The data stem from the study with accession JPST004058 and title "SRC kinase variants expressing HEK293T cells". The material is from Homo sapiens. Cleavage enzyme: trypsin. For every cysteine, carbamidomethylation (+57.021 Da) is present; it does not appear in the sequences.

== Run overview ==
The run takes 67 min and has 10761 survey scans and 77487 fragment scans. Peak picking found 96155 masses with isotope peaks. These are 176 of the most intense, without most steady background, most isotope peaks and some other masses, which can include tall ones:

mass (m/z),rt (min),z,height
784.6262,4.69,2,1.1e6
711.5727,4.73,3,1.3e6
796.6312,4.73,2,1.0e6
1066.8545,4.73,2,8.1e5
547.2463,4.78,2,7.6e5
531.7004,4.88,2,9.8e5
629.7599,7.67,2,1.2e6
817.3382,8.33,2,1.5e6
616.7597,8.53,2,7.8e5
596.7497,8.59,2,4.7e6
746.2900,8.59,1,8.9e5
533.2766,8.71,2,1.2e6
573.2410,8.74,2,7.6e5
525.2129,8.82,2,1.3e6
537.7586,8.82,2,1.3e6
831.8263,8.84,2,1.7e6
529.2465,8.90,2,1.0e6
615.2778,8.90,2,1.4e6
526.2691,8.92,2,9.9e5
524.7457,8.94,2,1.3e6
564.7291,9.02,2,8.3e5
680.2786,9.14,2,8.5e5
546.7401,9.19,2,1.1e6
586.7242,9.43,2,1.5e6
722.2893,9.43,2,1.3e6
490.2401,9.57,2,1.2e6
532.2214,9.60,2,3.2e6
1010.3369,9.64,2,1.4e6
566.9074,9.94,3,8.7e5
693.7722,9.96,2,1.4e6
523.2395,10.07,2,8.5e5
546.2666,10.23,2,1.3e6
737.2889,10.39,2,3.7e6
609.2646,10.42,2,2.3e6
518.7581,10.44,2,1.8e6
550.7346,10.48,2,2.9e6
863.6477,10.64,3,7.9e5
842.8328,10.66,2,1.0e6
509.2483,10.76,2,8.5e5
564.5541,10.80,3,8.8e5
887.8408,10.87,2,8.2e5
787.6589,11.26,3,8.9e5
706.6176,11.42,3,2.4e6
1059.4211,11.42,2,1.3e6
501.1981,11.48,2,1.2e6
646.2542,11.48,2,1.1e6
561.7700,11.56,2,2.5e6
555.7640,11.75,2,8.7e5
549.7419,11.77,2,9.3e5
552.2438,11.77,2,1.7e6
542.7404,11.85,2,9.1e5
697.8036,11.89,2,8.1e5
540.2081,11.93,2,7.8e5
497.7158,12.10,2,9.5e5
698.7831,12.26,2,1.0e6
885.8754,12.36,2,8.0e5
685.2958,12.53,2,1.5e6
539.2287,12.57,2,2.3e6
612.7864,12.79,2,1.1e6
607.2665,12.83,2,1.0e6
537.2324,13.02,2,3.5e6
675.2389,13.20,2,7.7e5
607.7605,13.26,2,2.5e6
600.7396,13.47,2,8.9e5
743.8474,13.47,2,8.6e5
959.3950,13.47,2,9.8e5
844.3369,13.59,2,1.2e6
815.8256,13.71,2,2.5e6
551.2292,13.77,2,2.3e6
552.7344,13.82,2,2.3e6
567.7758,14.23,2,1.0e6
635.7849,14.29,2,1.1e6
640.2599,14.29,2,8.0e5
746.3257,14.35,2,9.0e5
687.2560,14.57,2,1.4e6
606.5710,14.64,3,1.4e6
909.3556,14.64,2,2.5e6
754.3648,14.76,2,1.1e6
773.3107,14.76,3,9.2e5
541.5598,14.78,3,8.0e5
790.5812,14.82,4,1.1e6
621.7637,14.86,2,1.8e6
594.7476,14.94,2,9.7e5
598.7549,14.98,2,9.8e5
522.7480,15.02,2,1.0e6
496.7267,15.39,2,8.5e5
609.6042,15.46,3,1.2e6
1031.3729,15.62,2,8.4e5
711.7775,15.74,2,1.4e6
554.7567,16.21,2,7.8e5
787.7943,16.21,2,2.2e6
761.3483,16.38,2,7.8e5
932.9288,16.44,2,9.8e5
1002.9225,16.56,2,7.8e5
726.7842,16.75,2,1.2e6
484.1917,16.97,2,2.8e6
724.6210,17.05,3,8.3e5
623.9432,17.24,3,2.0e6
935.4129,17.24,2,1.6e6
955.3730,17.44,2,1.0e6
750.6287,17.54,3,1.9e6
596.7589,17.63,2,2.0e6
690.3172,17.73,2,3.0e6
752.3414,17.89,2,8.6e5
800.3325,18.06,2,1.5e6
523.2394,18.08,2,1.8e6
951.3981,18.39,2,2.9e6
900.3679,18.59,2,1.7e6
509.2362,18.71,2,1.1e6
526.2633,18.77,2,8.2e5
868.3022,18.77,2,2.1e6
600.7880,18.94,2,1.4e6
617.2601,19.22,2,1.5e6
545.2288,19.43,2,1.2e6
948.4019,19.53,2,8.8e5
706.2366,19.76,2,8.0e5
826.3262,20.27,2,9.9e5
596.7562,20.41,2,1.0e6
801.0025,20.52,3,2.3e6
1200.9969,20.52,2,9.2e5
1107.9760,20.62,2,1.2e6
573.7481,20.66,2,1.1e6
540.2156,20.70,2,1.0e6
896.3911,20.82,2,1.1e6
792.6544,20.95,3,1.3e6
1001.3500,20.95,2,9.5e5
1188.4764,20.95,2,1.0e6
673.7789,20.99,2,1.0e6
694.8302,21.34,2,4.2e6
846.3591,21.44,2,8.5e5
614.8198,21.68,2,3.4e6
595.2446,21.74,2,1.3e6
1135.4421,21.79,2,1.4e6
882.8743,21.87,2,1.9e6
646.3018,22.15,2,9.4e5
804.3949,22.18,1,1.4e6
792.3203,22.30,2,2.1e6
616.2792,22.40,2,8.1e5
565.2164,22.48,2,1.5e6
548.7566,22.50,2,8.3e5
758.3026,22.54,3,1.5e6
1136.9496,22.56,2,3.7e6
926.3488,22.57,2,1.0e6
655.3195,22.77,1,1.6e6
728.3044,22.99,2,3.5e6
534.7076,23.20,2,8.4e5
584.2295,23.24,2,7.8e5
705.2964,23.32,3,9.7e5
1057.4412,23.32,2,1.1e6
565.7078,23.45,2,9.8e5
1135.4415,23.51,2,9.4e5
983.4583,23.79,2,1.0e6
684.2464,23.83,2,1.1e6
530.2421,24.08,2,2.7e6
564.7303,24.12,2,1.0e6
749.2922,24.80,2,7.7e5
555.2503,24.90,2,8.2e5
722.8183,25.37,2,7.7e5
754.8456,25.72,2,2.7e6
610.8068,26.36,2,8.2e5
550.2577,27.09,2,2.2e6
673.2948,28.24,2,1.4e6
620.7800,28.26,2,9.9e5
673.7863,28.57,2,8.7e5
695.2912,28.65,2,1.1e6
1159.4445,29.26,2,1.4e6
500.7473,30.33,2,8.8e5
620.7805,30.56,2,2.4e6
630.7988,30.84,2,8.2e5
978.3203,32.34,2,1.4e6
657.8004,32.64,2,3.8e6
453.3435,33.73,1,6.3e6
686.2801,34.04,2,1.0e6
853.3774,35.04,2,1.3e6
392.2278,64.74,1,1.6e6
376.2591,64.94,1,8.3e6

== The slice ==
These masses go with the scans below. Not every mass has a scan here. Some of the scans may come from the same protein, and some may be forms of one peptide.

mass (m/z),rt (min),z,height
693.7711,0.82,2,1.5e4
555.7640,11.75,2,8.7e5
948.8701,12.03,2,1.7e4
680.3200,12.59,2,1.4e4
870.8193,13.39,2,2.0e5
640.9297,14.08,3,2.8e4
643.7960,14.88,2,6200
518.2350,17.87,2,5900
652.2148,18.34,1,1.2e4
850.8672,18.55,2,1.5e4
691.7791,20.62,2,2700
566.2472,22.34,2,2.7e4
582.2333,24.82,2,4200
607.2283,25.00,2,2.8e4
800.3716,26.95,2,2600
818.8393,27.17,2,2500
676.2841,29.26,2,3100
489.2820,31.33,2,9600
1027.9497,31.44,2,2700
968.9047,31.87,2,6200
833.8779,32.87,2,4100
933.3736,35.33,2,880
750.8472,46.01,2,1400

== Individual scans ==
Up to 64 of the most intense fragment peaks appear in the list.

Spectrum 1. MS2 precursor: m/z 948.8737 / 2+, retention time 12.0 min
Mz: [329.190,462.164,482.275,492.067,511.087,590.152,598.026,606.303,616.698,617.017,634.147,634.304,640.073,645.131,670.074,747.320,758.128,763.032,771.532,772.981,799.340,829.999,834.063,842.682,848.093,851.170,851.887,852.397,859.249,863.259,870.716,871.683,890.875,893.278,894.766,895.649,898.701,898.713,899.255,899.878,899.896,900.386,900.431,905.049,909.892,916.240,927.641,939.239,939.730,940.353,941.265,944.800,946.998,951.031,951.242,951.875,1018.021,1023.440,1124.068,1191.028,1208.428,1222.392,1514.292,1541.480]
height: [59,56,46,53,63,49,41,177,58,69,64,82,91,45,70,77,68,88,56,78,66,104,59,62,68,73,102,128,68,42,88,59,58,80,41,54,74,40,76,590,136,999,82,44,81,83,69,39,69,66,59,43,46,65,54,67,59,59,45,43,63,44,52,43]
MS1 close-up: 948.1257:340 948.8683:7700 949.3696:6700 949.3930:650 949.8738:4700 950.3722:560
Top hit: RKAS[Phospho]GS[Phospho]ENEGDYNPGR
Confidence: moderate, 80%
Protein: DNA topoisomerase 2-beta (TOP2B, Q02880), if the peptide is right
Annotation:
ion	m/z
y(3)	329.190
b(5)-H3PO4	482.275
y(5)	606.303
p-H3PO4 2+	899.878
p-H3PO4 2+ 13C	900.386
p-NH3 2+	940.353
y(13)	1541.480

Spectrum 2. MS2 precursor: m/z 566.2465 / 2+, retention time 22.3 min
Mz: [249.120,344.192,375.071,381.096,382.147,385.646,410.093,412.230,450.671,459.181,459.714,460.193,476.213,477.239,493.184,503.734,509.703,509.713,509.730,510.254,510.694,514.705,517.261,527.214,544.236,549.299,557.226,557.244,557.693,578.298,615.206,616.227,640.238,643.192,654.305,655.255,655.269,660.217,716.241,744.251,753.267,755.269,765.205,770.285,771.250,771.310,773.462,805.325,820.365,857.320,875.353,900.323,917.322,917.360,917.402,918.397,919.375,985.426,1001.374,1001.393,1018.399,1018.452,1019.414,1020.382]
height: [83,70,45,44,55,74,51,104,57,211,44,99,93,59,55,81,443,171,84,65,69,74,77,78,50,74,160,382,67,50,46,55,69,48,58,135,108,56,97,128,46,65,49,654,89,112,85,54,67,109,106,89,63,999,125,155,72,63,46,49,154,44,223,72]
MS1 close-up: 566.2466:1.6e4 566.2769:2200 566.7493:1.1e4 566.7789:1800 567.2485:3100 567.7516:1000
Top hit: LTFDY[Phospho]HQK
Confidence: very strong, 99%
Protein: NudC domain-containing protein 3 (NUDCD3, Q8IVD9)
Annotation:
ion	m/z
b(3)-H2O	344.192
int(Y[Phospho]H)	381.096
y(5) 2+	385.646
y(3)	412.230
y(6)-NH3 2+	450.671
y(6) 2+	459.181
b(4)	477.239
y(7) 2+	509.703
p-H3PO4 2+	517.261
p-H2O 2+	557.244
int(FDY[Phospho]H)	643.192
y(4)	655.255
y(5)	770.285
b(6)	857.320
y(6)-NH3	900.323
y(6)	917.360
y(7)-NH3	1001.374
y(7)	1018.399

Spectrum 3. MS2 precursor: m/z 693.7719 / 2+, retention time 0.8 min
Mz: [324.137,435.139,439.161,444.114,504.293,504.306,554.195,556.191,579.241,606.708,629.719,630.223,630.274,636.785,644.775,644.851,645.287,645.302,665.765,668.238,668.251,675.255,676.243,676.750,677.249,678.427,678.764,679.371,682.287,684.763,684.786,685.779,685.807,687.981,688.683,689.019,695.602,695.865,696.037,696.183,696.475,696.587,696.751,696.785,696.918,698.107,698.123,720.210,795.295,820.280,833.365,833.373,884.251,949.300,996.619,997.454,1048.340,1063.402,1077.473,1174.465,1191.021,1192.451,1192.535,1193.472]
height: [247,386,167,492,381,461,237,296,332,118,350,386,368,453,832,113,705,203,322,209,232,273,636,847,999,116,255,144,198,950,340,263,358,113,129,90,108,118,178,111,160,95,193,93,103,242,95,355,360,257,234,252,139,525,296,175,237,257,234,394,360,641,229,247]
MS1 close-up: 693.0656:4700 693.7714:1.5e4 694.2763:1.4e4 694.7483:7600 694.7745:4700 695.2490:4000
Top hit: GHEDDSY[Phospho]EARK
Confidence: very strong, 99%
Protein: Activity-dependent neuroprotector homeobox protein (ADNP, Q9H2P0)
Annotation:
ion	m/z
b(3)	324.137
b(4)	439.161
b(5)	554.195
p-H3PO4 2+	644.775
p-H2O 2+	684.763
y(6)	833.365
b(7)	884.251
y(8)	1063.402
y(9)-H2O	1174.465
y(9)	1192.451

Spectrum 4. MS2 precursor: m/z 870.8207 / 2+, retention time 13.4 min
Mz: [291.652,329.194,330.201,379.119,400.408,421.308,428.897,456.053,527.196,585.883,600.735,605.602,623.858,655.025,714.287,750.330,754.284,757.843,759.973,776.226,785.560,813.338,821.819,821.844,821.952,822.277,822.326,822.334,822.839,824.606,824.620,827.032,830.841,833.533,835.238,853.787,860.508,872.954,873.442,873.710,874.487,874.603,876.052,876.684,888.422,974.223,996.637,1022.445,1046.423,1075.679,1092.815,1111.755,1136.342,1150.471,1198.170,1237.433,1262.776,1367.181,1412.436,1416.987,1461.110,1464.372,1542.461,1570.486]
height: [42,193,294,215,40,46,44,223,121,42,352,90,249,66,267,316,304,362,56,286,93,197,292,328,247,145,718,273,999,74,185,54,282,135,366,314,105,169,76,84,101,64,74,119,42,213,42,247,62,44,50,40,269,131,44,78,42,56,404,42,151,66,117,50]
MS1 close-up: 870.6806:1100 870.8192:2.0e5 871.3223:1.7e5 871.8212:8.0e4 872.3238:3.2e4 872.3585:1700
Top hit: KAS[Phospho]GS[Phospho]ENEGDYNPGR
Confidence: very weak, 30%
Other candidates: KASGS[Phospho]ENEGDY[Phospho]NPGR, very weak, 20%; KAS[Phospho]GSENEGDY[Phospho]NPGR, very weak, 10%
Protein: DNA topoisomerase 2-beta (TOP2B, Q02880), if the peptide is right
Annotation, taking the likeliest candidate:
ion	m/z
y(3)	329.194
p-H3PO4 2+	821.819
y(10)	1150.471
b(12)	1412.436

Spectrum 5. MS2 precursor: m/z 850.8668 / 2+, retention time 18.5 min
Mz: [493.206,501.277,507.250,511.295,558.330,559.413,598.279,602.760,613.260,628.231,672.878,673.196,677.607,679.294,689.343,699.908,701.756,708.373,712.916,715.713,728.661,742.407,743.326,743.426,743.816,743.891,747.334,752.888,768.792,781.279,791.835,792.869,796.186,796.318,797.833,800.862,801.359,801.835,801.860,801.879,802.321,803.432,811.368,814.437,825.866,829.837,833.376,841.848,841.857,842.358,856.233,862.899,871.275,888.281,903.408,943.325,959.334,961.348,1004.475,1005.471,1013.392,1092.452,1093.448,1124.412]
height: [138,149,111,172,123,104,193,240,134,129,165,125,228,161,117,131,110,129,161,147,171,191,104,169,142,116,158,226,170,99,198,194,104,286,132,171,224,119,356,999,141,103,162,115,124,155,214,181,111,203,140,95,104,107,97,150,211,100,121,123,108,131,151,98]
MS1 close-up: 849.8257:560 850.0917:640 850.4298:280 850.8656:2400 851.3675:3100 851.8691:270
Top hit: NSY[Phospho]NNSQAPSPGLGSK
Confidence: moderate, 75%
Other candidates: NSYNNS[Phospho]QAPSPGLGSK, very weak, 5%; NS[Phospho]YNNSQAPSPGLGSK, very weak, 5%
Protein: AF4/FMR2 family member 4 (AFF4, Q9UHB7)
Annotation, taking the likeliest candidate:
ion	m/z
y(6)	558.330
b(5)	673.196
y(8)	742.407
p-H3PO4 2+	801.879
p-H2O 2+	841.857
p-NH3 2+	842.358
b(7)-NH3	871.275
b(7)	888.281
b(8)	959.334

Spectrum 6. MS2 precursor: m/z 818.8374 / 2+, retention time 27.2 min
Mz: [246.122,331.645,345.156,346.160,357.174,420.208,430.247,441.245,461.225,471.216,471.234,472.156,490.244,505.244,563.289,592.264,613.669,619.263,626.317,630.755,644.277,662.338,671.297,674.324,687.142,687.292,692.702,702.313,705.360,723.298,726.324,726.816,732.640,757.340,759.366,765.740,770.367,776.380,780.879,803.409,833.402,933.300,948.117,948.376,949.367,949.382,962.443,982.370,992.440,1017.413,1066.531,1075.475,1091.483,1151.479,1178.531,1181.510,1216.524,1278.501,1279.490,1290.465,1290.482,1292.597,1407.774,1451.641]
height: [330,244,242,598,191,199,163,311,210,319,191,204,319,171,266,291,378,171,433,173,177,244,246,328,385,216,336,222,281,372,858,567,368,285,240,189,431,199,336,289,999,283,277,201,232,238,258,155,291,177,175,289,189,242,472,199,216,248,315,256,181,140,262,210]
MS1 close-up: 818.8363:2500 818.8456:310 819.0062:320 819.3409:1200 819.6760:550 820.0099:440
Top hit: NMIENSY[Phospho]LSDNTR
Confidence: moderate, 65%
Other candidates: NMIENS[Phospho]YLSDNTR, very weak, 20%
Protein: Rho GTPase-activating protein 5 (ARHGAP5, Q13017)
Annotation, taking the likeliest candidate:
ion	m/z
y(4)	505.244
y(5)	592.264
y(10)-H2O 2+	630.755
y(11)-H2O 2+	687.292
y(6)	705.360
y(7)	948.376
y(7) 13C	949.382
y(8)-H2O	1017.413
y(10)	1278.501
Probable co-eluting peptide: LACLSEEGNEIESGK, charge 2, m/z 818.38; its peaks: y(4) 420.208, y(6) 662.338, y(7) 776.380, y(8) 833.402, y(9) 962.443, y(10) 1091.483, y(13) 1451.641

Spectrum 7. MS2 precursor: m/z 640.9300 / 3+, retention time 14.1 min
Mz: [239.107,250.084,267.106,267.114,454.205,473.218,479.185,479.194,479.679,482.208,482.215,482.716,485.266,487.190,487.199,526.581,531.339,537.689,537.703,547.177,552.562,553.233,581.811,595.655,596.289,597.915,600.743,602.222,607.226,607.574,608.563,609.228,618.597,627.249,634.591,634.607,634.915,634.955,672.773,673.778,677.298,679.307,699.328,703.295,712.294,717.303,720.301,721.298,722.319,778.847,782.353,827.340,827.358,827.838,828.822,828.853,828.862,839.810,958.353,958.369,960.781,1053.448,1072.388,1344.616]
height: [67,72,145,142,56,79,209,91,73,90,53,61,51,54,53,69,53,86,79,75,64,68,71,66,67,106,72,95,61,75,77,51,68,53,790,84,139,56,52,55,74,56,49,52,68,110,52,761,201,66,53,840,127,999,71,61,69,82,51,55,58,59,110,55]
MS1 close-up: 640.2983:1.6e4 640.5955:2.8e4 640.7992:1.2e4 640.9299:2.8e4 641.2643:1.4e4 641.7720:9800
Top hit: EHPDPGSKDPEEDY[Phospho]PK with an M+1 precursor
Confidence: very strong, 99%
Protein: Set1/Ash2 histone methyltransferase complex subunit ASH2 (ASH2L, Q9UBL3)
Annotation:
ion	m/z
b(2)	267.106
b(4)	479.185
b(9) 2+	482.215
b(9) 2+ 13C	482.716
y(3)	487.199
y(9) 2+	600.743
y(4)	602.222
p-H2O 3+	634.591
p-NH3 3+	634.915
y(11) 2+	672.773
y(12)-H2O 2+	712.294
b(13) 2+	717.303
b(7)	720.301
y(12) 2+	721.298
y(14) 2+	827.340
y(14) 2+ 13C	827.838
y(8)	1072.388

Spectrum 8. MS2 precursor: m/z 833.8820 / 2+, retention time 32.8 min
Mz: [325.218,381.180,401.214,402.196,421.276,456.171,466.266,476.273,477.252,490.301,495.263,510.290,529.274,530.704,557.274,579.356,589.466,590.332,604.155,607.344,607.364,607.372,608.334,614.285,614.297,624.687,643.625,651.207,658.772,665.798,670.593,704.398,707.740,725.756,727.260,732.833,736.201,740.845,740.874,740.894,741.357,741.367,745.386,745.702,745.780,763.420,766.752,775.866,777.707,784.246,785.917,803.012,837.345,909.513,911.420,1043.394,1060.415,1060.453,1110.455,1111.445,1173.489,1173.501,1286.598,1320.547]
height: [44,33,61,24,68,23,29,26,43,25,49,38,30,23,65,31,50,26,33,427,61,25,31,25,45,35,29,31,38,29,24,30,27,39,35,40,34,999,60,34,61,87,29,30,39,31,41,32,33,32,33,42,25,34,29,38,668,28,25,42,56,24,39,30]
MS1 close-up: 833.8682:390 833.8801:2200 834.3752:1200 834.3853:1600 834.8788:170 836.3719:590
Top hit: DAPPLLPSDTGQGY[Phospho]R
Confidence: moderate, 80%
Protein: DNA methyltransferase 1-associated protein 1 (DMAP1, Q9NPF5), if the peptide is right
Annotation:
ion	m/z
b(4)	381.180
y(9) 2+	530.704
b(6)	607.344
b(7)	704.398
y(13) 2+	740.845
y(9)-NH3	1043.394
y(9)	1060.415
y(10)	1173.489
y(11)	1286.598

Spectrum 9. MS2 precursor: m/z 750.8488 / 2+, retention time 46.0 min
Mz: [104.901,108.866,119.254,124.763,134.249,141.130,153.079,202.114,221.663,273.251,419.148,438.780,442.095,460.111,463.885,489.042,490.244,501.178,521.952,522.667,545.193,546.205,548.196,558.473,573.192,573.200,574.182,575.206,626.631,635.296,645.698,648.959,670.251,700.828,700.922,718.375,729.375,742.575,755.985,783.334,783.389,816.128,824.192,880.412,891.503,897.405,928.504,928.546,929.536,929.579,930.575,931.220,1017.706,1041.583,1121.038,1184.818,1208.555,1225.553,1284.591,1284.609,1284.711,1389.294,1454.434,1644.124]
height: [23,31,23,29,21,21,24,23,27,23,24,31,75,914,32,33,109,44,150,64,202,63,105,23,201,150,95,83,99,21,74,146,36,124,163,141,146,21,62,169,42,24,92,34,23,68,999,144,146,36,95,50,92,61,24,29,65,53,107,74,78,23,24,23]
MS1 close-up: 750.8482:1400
Top hit: TDY[Phospho]IPLLDVDEK
Confidence: very strong, 99%
Protein: Microtubule-associated protein 4 (MAP4, P27816)
Annotation:
ion	m/z
b(3)-H2O	442.095
b(3)	460.111
y(4)	490.244
b(4)	573.192
b(5)	670.251
y(6)	718.375
b(6)	783.334
y(8)	928.504
y(9)	1041.583
b(10)	1225.553
y(10)	1284.609

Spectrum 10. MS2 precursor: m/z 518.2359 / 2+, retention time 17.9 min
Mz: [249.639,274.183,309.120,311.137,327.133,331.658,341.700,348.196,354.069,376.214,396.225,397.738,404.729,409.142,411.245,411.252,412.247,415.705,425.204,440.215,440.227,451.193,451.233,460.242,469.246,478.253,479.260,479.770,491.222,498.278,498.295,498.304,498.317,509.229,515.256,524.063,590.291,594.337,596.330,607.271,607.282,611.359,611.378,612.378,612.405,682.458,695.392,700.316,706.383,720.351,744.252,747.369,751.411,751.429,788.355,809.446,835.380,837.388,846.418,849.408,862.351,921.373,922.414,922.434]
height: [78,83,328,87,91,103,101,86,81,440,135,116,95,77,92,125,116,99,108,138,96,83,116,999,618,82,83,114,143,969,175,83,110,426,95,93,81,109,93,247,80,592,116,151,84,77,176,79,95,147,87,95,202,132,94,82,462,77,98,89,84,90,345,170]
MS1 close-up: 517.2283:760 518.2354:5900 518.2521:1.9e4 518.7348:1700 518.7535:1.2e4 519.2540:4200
Top hit: EGS[Phospho]ALSHVR
Confidence: very strong, 99%
Protein: Protein LSM12 (LSM12, Q3MHD2)
Annotation:
ion	m/z
y(4) 2+	249.639
y(2)	274.183
b(4)-H3PO4	327.133
y(6) 2+	341.700
b(3)	354.069
y(7)-H3PO4 2+	376.214
y(8)-H3PO4 2+	404.729
y(3)	411.245
y(7) 2+	425.204
b(5)-H3PO4	440.215
p-H3PO4 2+	469.246
y(4)	498.278
p-H2O 2+	509.229
y(5)-NH3	594.337
y(5)	611.359
y(7)-H3PO4	751.429
y(7)	849.408
Probable co-eluting peptide: LSDLDSETR, charge 2, m/z 518.25; its peaks: y(5) 607.271, y(6) 720.351, y(7) 835.380, y(8) 922.414

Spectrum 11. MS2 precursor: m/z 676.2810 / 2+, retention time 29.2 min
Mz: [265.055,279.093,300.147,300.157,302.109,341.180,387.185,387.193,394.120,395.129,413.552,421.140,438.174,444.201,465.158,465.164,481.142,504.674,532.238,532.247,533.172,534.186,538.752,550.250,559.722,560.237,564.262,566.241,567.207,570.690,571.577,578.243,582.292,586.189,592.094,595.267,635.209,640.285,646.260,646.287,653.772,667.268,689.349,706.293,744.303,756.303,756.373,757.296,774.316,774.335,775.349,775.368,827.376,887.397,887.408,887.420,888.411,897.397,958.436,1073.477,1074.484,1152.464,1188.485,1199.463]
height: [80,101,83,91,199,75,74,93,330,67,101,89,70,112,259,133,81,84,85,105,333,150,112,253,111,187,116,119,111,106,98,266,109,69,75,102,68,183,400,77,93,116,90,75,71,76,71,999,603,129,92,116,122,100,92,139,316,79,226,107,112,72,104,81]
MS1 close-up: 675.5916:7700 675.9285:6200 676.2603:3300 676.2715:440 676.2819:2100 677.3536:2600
Top hit: YDDAIQLY[Phospho]DR
Confidence: very strong, 99%
Protein: ER membrane protein complex subunit 2 (EMC2, Q15006)
Annotation:
ion	m/z
b(2)	279.093
b(3)	394.120
y(6) 2+	444.201
b(4)	465.164
y(3)	533.172
a(5)	550.250
b(5)-H2O	560.237
b(5)	578.243
y(4)	646.260
p-H2O 2+	667.268
b(6)	706.293
y(5)-H2O	756.303
y(5)-NH3	757.296
y(5)	774.316
y(6)	887.408
y(7)	958.436
y(8)	1073.477
y(8) 13C	1074.484
y(9)	1188.485

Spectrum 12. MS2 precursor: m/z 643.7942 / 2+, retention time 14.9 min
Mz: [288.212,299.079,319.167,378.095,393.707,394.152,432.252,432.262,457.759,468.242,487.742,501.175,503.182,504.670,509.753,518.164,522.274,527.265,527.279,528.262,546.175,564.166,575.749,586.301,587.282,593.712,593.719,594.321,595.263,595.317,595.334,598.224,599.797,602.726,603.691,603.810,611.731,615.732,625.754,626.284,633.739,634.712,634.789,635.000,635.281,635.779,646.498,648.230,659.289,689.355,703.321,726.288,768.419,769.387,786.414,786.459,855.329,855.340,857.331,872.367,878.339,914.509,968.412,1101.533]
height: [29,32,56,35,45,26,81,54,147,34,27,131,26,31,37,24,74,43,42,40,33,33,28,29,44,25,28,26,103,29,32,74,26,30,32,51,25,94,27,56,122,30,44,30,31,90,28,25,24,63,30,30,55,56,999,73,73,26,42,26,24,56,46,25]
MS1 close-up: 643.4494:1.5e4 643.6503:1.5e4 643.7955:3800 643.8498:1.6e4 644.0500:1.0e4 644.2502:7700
Top hit: Y[Phospho]EKPQELSGR
Confidence: very strong, 99%
Protein: Lysine-specific demethylase 2B (KDM2B, Q8NHM5)
Annotation:
ion	m/z
y(3)	319.167
y(7) 2+	393.707
y(4)	432.252
y(8) 2+	457.759
int(PQEL)	468.242
b(3)	501.175
y(9) 2+	522.274
b(4)	598.224
p-H2O 2+	634.789
p-NH3 2+	635.281
y(6)	689.355
b(5)	726.288
y(7)-NH3	769.387
y(7)	786.414
b(6)	855.329
y(8)	914.509
b(7)	968.412

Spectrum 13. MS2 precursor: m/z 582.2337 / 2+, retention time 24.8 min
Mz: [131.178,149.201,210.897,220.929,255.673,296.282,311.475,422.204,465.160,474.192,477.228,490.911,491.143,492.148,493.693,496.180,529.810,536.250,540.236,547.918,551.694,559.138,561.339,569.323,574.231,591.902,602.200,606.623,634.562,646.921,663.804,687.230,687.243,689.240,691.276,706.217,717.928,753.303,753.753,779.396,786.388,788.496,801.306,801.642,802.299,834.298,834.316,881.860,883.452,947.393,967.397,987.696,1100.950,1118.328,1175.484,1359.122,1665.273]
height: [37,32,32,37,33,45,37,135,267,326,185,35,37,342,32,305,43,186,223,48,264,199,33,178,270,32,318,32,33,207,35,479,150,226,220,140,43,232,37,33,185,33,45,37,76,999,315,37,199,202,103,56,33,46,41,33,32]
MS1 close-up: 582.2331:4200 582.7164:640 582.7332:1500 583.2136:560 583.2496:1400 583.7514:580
Top hit: DTLFCY[Phospho]HK
Confidence: strong, 90%
Protein: RNA cytidine acetyltransferase (NAT10, Q9H0A0)
Annotation:
ion	m/z
y(6) 2+	474.192
b(4)	477.228
y(4)	687.230
y(5)	834.298
y(6)	947.393

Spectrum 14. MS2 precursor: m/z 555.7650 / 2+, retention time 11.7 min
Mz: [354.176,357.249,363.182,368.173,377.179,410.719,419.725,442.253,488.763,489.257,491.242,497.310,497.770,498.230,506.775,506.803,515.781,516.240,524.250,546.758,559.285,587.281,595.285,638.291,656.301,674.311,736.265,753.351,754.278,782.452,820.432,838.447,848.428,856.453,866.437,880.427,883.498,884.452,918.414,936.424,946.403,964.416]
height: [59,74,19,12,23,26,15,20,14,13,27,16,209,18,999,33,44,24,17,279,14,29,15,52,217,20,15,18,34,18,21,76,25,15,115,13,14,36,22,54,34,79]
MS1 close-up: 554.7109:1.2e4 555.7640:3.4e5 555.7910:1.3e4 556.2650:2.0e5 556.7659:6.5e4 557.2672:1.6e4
Top hit: ETERAS[Phospho]PIK
Confidence: very strong, 99%
Protein: Microtubule-associated protein 4 (MAP4, P27816)
Annotation:
ion	m/z
y(3)	357.249
b(7)-H3PO4 2+	377.179
y(8)-H3PO4 2+	442.253
y(8) 2+	491.242
y(5)-H3PO4	497.310
b(4)-H2O	498.230
p-H3PO4 2+	506.775
b(4)	516.240
y(4)	524.250
p-H2O 2+	546.758
a(5)	559.285
b(5)	587.281
y(5)	595.285
b(6)-H3PO4	656.301
b(6)-H2O	736.265
b(7)-H3PO4	753.351
b(6)	754.278
y(7)-H3PO4	782.452
b(8)-H3PO4	866.437
y(7)	880.427
y(8)-H3PO4	883.498
a(8)	936.424
b(8)-H2O	946.403
b(8)	964.416

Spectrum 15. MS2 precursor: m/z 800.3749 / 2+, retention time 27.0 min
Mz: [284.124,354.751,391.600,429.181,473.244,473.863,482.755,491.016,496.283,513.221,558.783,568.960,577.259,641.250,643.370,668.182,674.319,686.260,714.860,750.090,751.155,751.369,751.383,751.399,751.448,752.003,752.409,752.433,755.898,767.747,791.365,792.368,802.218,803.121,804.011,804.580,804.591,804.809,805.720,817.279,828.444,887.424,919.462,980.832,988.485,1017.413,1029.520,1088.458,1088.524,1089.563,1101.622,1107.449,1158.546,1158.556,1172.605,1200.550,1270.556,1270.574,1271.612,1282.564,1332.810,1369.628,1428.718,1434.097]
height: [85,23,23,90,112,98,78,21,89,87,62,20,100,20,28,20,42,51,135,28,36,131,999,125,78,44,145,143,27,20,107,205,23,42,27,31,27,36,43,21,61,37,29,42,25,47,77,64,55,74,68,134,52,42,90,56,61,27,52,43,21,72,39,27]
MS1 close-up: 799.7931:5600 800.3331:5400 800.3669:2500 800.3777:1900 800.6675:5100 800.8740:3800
Top hit: TEVALAKDMES[Phospho]PTK
Confidence: moderate, 70%
Other candidates: TEVALAKDMESPT[Phospho]K, very weak, 15%
Protein: Microtubule-associated protein 4 (MAP4, P27816)
Annotation, taking the likeliest candidate:
ion	m/z
y(5)	641.250
y(6)-H3PO4	674.319
p-H3PO4 2+	751.383
p-H2O 2+	791.365
b(8)	828.444
y(9)-H3PO4	988.485
b(10)	1088.524
y(11)-H3PO4	1172.605
y(11)	1270.574
y(12)	1369.628

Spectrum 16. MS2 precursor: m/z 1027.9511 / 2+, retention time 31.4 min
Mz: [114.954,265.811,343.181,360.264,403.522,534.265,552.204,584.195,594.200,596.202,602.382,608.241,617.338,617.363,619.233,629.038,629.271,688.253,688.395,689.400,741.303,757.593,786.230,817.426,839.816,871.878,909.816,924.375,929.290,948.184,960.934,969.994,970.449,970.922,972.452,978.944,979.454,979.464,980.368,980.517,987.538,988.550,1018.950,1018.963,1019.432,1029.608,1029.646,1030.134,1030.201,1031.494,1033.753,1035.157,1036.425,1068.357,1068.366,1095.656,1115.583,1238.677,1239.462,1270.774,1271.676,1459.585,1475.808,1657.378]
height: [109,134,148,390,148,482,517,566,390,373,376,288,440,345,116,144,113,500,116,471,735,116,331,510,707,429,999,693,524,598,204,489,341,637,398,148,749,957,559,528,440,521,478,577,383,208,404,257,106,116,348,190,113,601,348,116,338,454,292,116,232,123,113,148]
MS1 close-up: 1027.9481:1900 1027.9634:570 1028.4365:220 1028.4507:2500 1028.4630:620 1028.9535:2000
Top hit: NGTSGSDS[Phospho]PGQAVEAEEIVK
Confidence: moderate, 80%
Other candidates: NGTS[Phospho]GSDSPGQAVEAEEIVK, very weak, 5%
Protein: CTD small phosphatase-like protein 2 (CTDSPL2, Q05D32)
Annotation, taking the likeliest candidate:
ion	m/z
y(5)	617.363
b(7)	619.233
b(8)-H3PO4	688.253
y(6)	688.395
b(8)	786.230
y(7)	817.426
y(19) 2+	970.922
p-H3PO4 2+	978.944
y(9)	987.538
y(9) 13C	988.550
p-H2O 2+	1018.950
p-NH3 2+	1019.432
b(11)	1068.366
y(10)	1115.583

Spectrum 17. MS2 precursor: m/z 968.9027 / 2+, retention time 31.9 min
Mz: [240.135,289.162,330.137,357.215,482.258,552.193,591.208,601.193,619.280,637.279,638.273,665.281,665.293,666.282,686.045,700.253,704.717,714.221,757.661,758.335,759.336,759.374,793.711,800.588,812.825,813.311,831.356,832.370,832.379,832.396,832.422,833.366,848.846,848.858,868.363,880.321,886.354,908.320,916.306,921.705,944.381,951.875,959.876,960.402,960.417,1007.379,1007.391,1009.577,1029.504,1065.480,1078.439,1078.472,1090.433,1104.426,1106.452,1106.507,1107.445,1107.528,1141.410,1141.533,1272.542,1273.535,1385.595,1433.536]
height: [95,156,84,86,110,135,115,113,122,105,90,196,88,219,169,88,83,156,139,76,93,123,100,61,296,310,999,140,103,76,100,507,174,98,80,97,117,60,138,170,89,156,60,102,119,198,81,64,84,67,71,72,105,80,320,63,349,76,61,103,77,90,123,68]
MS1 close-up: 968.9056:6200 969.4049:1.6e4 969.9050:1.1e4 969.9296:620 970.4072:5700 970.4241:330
Top hit: GYSDEIY[Phospho]VVPDDSQNR
Confidence: very strong, 99%
Protein: Rho GTPase-activating protein 5 (ARHGAP5, Q13017)
Annotation:
ion	m/z
y(2)	289.162
b(5)	552.193
int(DEIY[Phospho])	601.193
y(5)	619.280
b(6)	665.281
y(7)	831.356
b(7)	908.320
p-NH3 2+	960.402
b(8)	1007.379
y(9)	1029.504
b(9)	1106.452
y(10)	1272.542
y(10) 13C	1273.535
y(11)	1385.595
b(12)	1433.536

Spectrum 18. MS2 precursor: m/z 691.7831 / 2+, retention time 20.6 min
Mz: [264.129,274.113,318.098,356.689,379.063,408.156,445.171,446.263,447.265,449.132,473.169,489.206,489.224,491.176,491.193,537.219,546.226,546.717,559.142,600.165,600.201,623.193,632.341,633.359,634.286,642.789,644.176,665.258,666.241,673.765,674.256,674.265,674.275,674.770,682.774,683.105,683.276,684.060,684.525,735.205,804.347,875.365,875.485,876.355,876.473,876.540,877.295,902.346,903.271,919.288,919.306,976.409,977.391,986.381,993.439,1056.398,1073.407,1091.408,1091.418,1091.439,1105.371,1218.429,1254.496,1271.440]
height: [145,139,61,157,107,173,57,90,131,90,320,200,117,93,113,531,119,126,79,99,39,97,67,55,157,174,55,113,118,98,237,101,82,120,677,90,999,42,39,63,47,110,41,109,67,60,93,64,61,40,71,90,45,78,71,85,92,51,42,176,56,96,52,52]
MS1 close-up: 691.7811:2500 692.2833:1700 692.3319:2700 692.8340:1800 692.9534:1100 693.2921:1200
Top hit: QYDTY[Phospho]GEEGLK
Confidence: very strong, 99%
Protein: DnaJ homolog subfamily B member 11 (DNAJB11, Q9UBS4)
Annotation:
ion	m/z
y(4)	446.263
b(4)-NH3	491.176
y(9)-H2O 2+	537.219
y(9) 2+	546.226
y(6)	632.341
p-H3PO4 2+	642.789
p-H2O 2+	682.774
p-NH3 2+	683.276
y(7)	875.365
b(7)-H2O	919.288
y(8)	976.409
y(9)	1091.439
b(9)-H2O	1105.371
b(10)-H2O	1218.429
y(10)	1254.496

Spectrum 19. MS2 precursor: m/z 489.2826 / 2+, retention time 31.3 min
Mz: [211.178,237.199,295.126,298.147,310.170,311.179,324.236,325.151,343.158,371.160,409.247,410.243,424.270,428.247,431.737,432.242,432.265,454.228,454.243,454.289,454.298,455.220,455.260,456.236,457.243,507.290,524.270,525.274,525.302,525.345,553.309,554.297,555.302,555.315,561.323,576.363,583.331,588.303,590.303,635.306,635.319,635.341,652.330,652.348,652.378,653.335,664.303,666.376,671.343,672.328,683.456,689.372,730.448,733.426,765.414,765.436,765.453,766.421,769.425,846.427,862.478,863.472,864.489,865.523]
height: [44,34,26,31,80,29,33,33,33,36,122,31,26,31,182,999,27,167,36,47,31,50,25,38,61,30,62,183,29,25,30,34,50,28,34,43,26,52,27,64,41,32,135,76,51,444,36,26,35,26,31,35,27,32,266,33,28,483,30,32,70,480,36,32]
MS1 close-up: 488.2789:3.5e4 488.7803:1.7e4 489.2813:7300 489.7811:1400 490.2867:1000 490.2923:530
Top hit: unidentified

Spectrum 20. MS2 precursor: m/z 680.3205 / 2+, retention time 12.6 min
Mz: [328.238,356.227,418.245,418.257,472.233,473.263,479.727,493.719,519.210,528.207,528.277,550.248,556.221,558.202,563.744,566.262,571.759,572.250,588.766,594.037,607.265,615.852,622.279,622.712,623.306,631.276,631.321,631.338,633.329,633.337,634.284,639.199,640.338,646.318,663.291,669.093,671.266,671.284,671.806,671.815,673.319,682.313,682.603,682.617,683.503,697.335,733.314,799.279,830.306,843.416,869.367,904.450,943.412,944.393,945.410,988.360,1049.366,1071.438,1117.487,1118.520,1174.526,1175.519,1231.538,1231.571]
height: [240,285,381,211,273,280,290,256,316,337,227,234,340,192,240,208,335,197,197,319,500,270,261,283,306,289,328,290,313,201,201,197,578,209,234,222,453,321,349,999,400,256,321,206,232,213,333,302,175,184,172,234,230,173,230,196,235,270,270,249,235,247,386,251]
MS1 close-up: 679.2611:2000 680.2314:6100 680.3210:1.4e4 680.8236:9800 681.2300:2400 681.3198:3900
Top hit: KGGLY[Phospho]SQEQAAK
Confidence: strong, 95%
Protein: Guanine nucleotide-binding protein-like 3-like protein (GNL3L, Q9NVN8)
Annotation:
ion	m/z
b(4)	356.227
y(5)-H2O	528.277
y(9)-H2O 2+	550.248
b(11) 2+	607.265
p-H3PO4 2+	631.338
p-NH3 2+	671.806
b(9)	1071.438
y(9)	1117.487
y(10)	1174.526
y(10) 13C	1175.519
y(11)	1231.538

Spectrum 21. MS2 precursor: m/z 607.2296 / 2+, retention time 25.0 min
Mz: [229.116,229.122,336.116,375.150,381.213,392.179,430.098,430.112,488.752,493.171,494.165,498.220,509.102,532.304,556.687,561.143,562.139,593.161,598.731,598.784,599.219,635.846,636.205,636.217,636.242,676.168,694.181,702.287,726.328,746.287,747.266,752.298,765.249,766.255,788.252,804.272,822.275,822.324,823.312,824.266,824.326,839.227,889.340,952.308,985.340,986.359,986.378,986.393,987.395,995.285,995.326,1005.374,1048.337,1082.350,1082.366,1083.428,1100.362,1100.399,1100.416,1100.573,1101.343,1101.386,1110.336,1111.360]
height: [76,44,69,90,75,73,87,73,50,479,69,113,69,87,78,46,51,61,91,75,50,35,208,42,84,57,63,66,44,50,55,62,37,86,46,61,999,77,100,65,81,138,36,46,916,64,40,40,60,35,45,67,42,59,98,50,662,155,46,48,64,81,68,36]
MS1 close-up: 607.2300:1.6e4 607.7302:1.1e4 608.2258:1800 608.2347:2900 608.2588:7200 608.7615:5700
Top hit: IDYGEY[Phospho]MDK
Confidence: very strong, 99%
Protein: Single-stranded DNA-binding protein, mitochondrial (SSBP1, Q04837)
Annotation:
ion	m/z
b(2)	229.116
int(DYG)	336.116
b(3)	392.179
int(GEY[Phospho])	430.098
y(7) 2+	493.171
int(GEY[Phospho]M)	561.143
int(YGEY[Phospho])	593.161
y(4)	636.205
y(5)	765.249
y(6)-H2O	804.272
y(6)	822.275
b(7)	952.308
y(7)	985.340
y(8)-H2O	1082.350
y(8)	1100.362

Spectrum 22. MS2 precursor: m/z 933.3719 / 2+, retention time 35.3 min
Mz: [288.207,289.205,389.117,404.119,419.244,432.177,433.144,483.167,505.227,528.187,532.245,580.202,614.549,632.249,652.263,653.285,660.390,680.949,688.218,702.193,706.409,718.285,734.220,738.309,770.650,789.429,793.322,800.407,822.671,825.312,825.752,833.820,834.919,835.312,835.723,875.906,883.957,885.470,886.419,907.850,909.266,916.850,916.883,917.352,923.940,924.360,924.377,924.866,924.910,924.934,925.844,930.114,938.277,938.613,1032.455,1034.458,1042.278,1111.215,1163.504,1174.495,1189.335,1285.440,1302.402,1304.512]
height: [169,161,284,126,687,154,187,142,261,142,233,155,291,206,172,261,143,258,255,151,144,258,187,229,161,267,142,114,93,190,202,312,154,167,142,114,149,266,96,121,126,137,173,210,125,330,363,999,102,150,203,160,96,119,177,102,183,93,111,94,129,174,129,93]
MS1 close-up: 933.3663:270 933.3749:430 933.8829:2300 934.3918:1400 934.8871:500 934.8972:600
Top hit: QACANCEY[Phospho]ELQMLR
Confidence: very strong, 99%
Protein: DNA methyltransferase 1-associated protein 1 (DMAP1, Q9NPF5)
Annotation:
ion	m/z
y(2)	288.207
y(3)	419.244
b(5)-NH3	528.187
y(9)-H2O 2+	652.263
y(5)	660.390
b(6)-NH3	688.218
y(10) 2+	718.285
y(6)	789.429
y(12)-NH3 2+	825.312
y(12) 2+	833.820
p-H2O 2+	924.360
p-NH3 2+	924.866
y(7)	1032.455
b(9)-NH3	1189.335
b(10)-NH3	1302.402
y(9)-NH3	1304.512

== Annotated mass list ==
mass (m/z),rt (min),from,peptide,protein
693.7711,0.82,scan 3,GHEDDSY[Phospho]EARK,ADNP
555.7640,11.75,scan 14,ETERAS[Phospho]PIK,MAP4
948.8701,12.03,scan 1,RKAS[Phospho]GS[Phospho]ENEGDYNPGR (uncertain),"TOP2B, if the peptide is right"
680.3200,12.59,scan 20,KGGLY[Phospho]SQEQAAK,GNL3L
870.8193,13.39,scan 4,KAS[Phospho]GS[Phospho]ENEGDYNPGR (only a guess),"TOP2B, if the peptide is right"
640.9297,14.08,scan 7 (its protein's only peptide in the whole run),EHPDPGSKDPEEDY[Phospho]PK with an M+1 precursor,ASH2L (rests on one peptide)
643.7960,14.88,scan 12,Y[Phospho]EKPQELSGR,KDM2B
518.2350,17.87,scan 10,EGS[Phospho]ALSHVR,LSM12
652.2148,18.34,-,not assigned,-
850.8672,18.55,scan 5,NSY[Phospho]NNSQAPSPGLGSK (site uncertain),AFF4
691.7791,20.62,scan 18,QYDTY[Phospho]GEEGLK,DNAJB11
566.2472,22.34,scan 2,LTFDY[Phospho]HQK,NUDCD3
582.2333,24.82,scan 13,DTLFCY[Phospho]HK,NAT10
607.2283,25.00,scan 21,IDYGEY[Phospho]MDK,SSBP1
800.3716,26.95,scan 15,TEVALAKDMES[Phospho]PTK (site uncertain),MAP4
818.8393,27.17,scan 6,NMIENSY[Phospho]LSDNTR (site uncertain),ARHGAP5
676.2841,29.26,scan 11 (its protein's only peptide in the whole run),YDDAIQLY[Phospho]DR,EMC2 (rests on one peptide)
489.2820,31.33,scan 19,not assigned,-
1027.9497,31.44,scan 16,NGTSGSDS[Phospho]PGQAVEAEEIVK (site uncertain),CTDSPL2
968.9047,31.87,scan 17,GYSDEIY[Phospho]VVPDDSQNR,ARHGAP5
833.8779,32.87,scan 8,DAPPLLPSDTGQGY[Phospho]R (uncertain),"DMAP1, if the peptide is right"
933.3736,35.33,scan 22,QACANCEY[Phospho]ELQMLR,DMAP1
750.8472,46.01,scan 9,TDY[Phospho]IPLLDVDEK,MAP4

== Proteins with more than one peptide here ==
- Scans 6 and 17: 2 peptides of Rho GTPase-activating protein 5 (ARHGAP5, Q13017). These scans cover residues 943-955 and 1103-1118 of its 1502 residues.
- Scans 9, 14 and 15: 3 peptides of Microtubule-associated protein 4 (MAP4, P27816). These scans cover residues 45-56, 270-283 and 353-361 of its 1152 residues.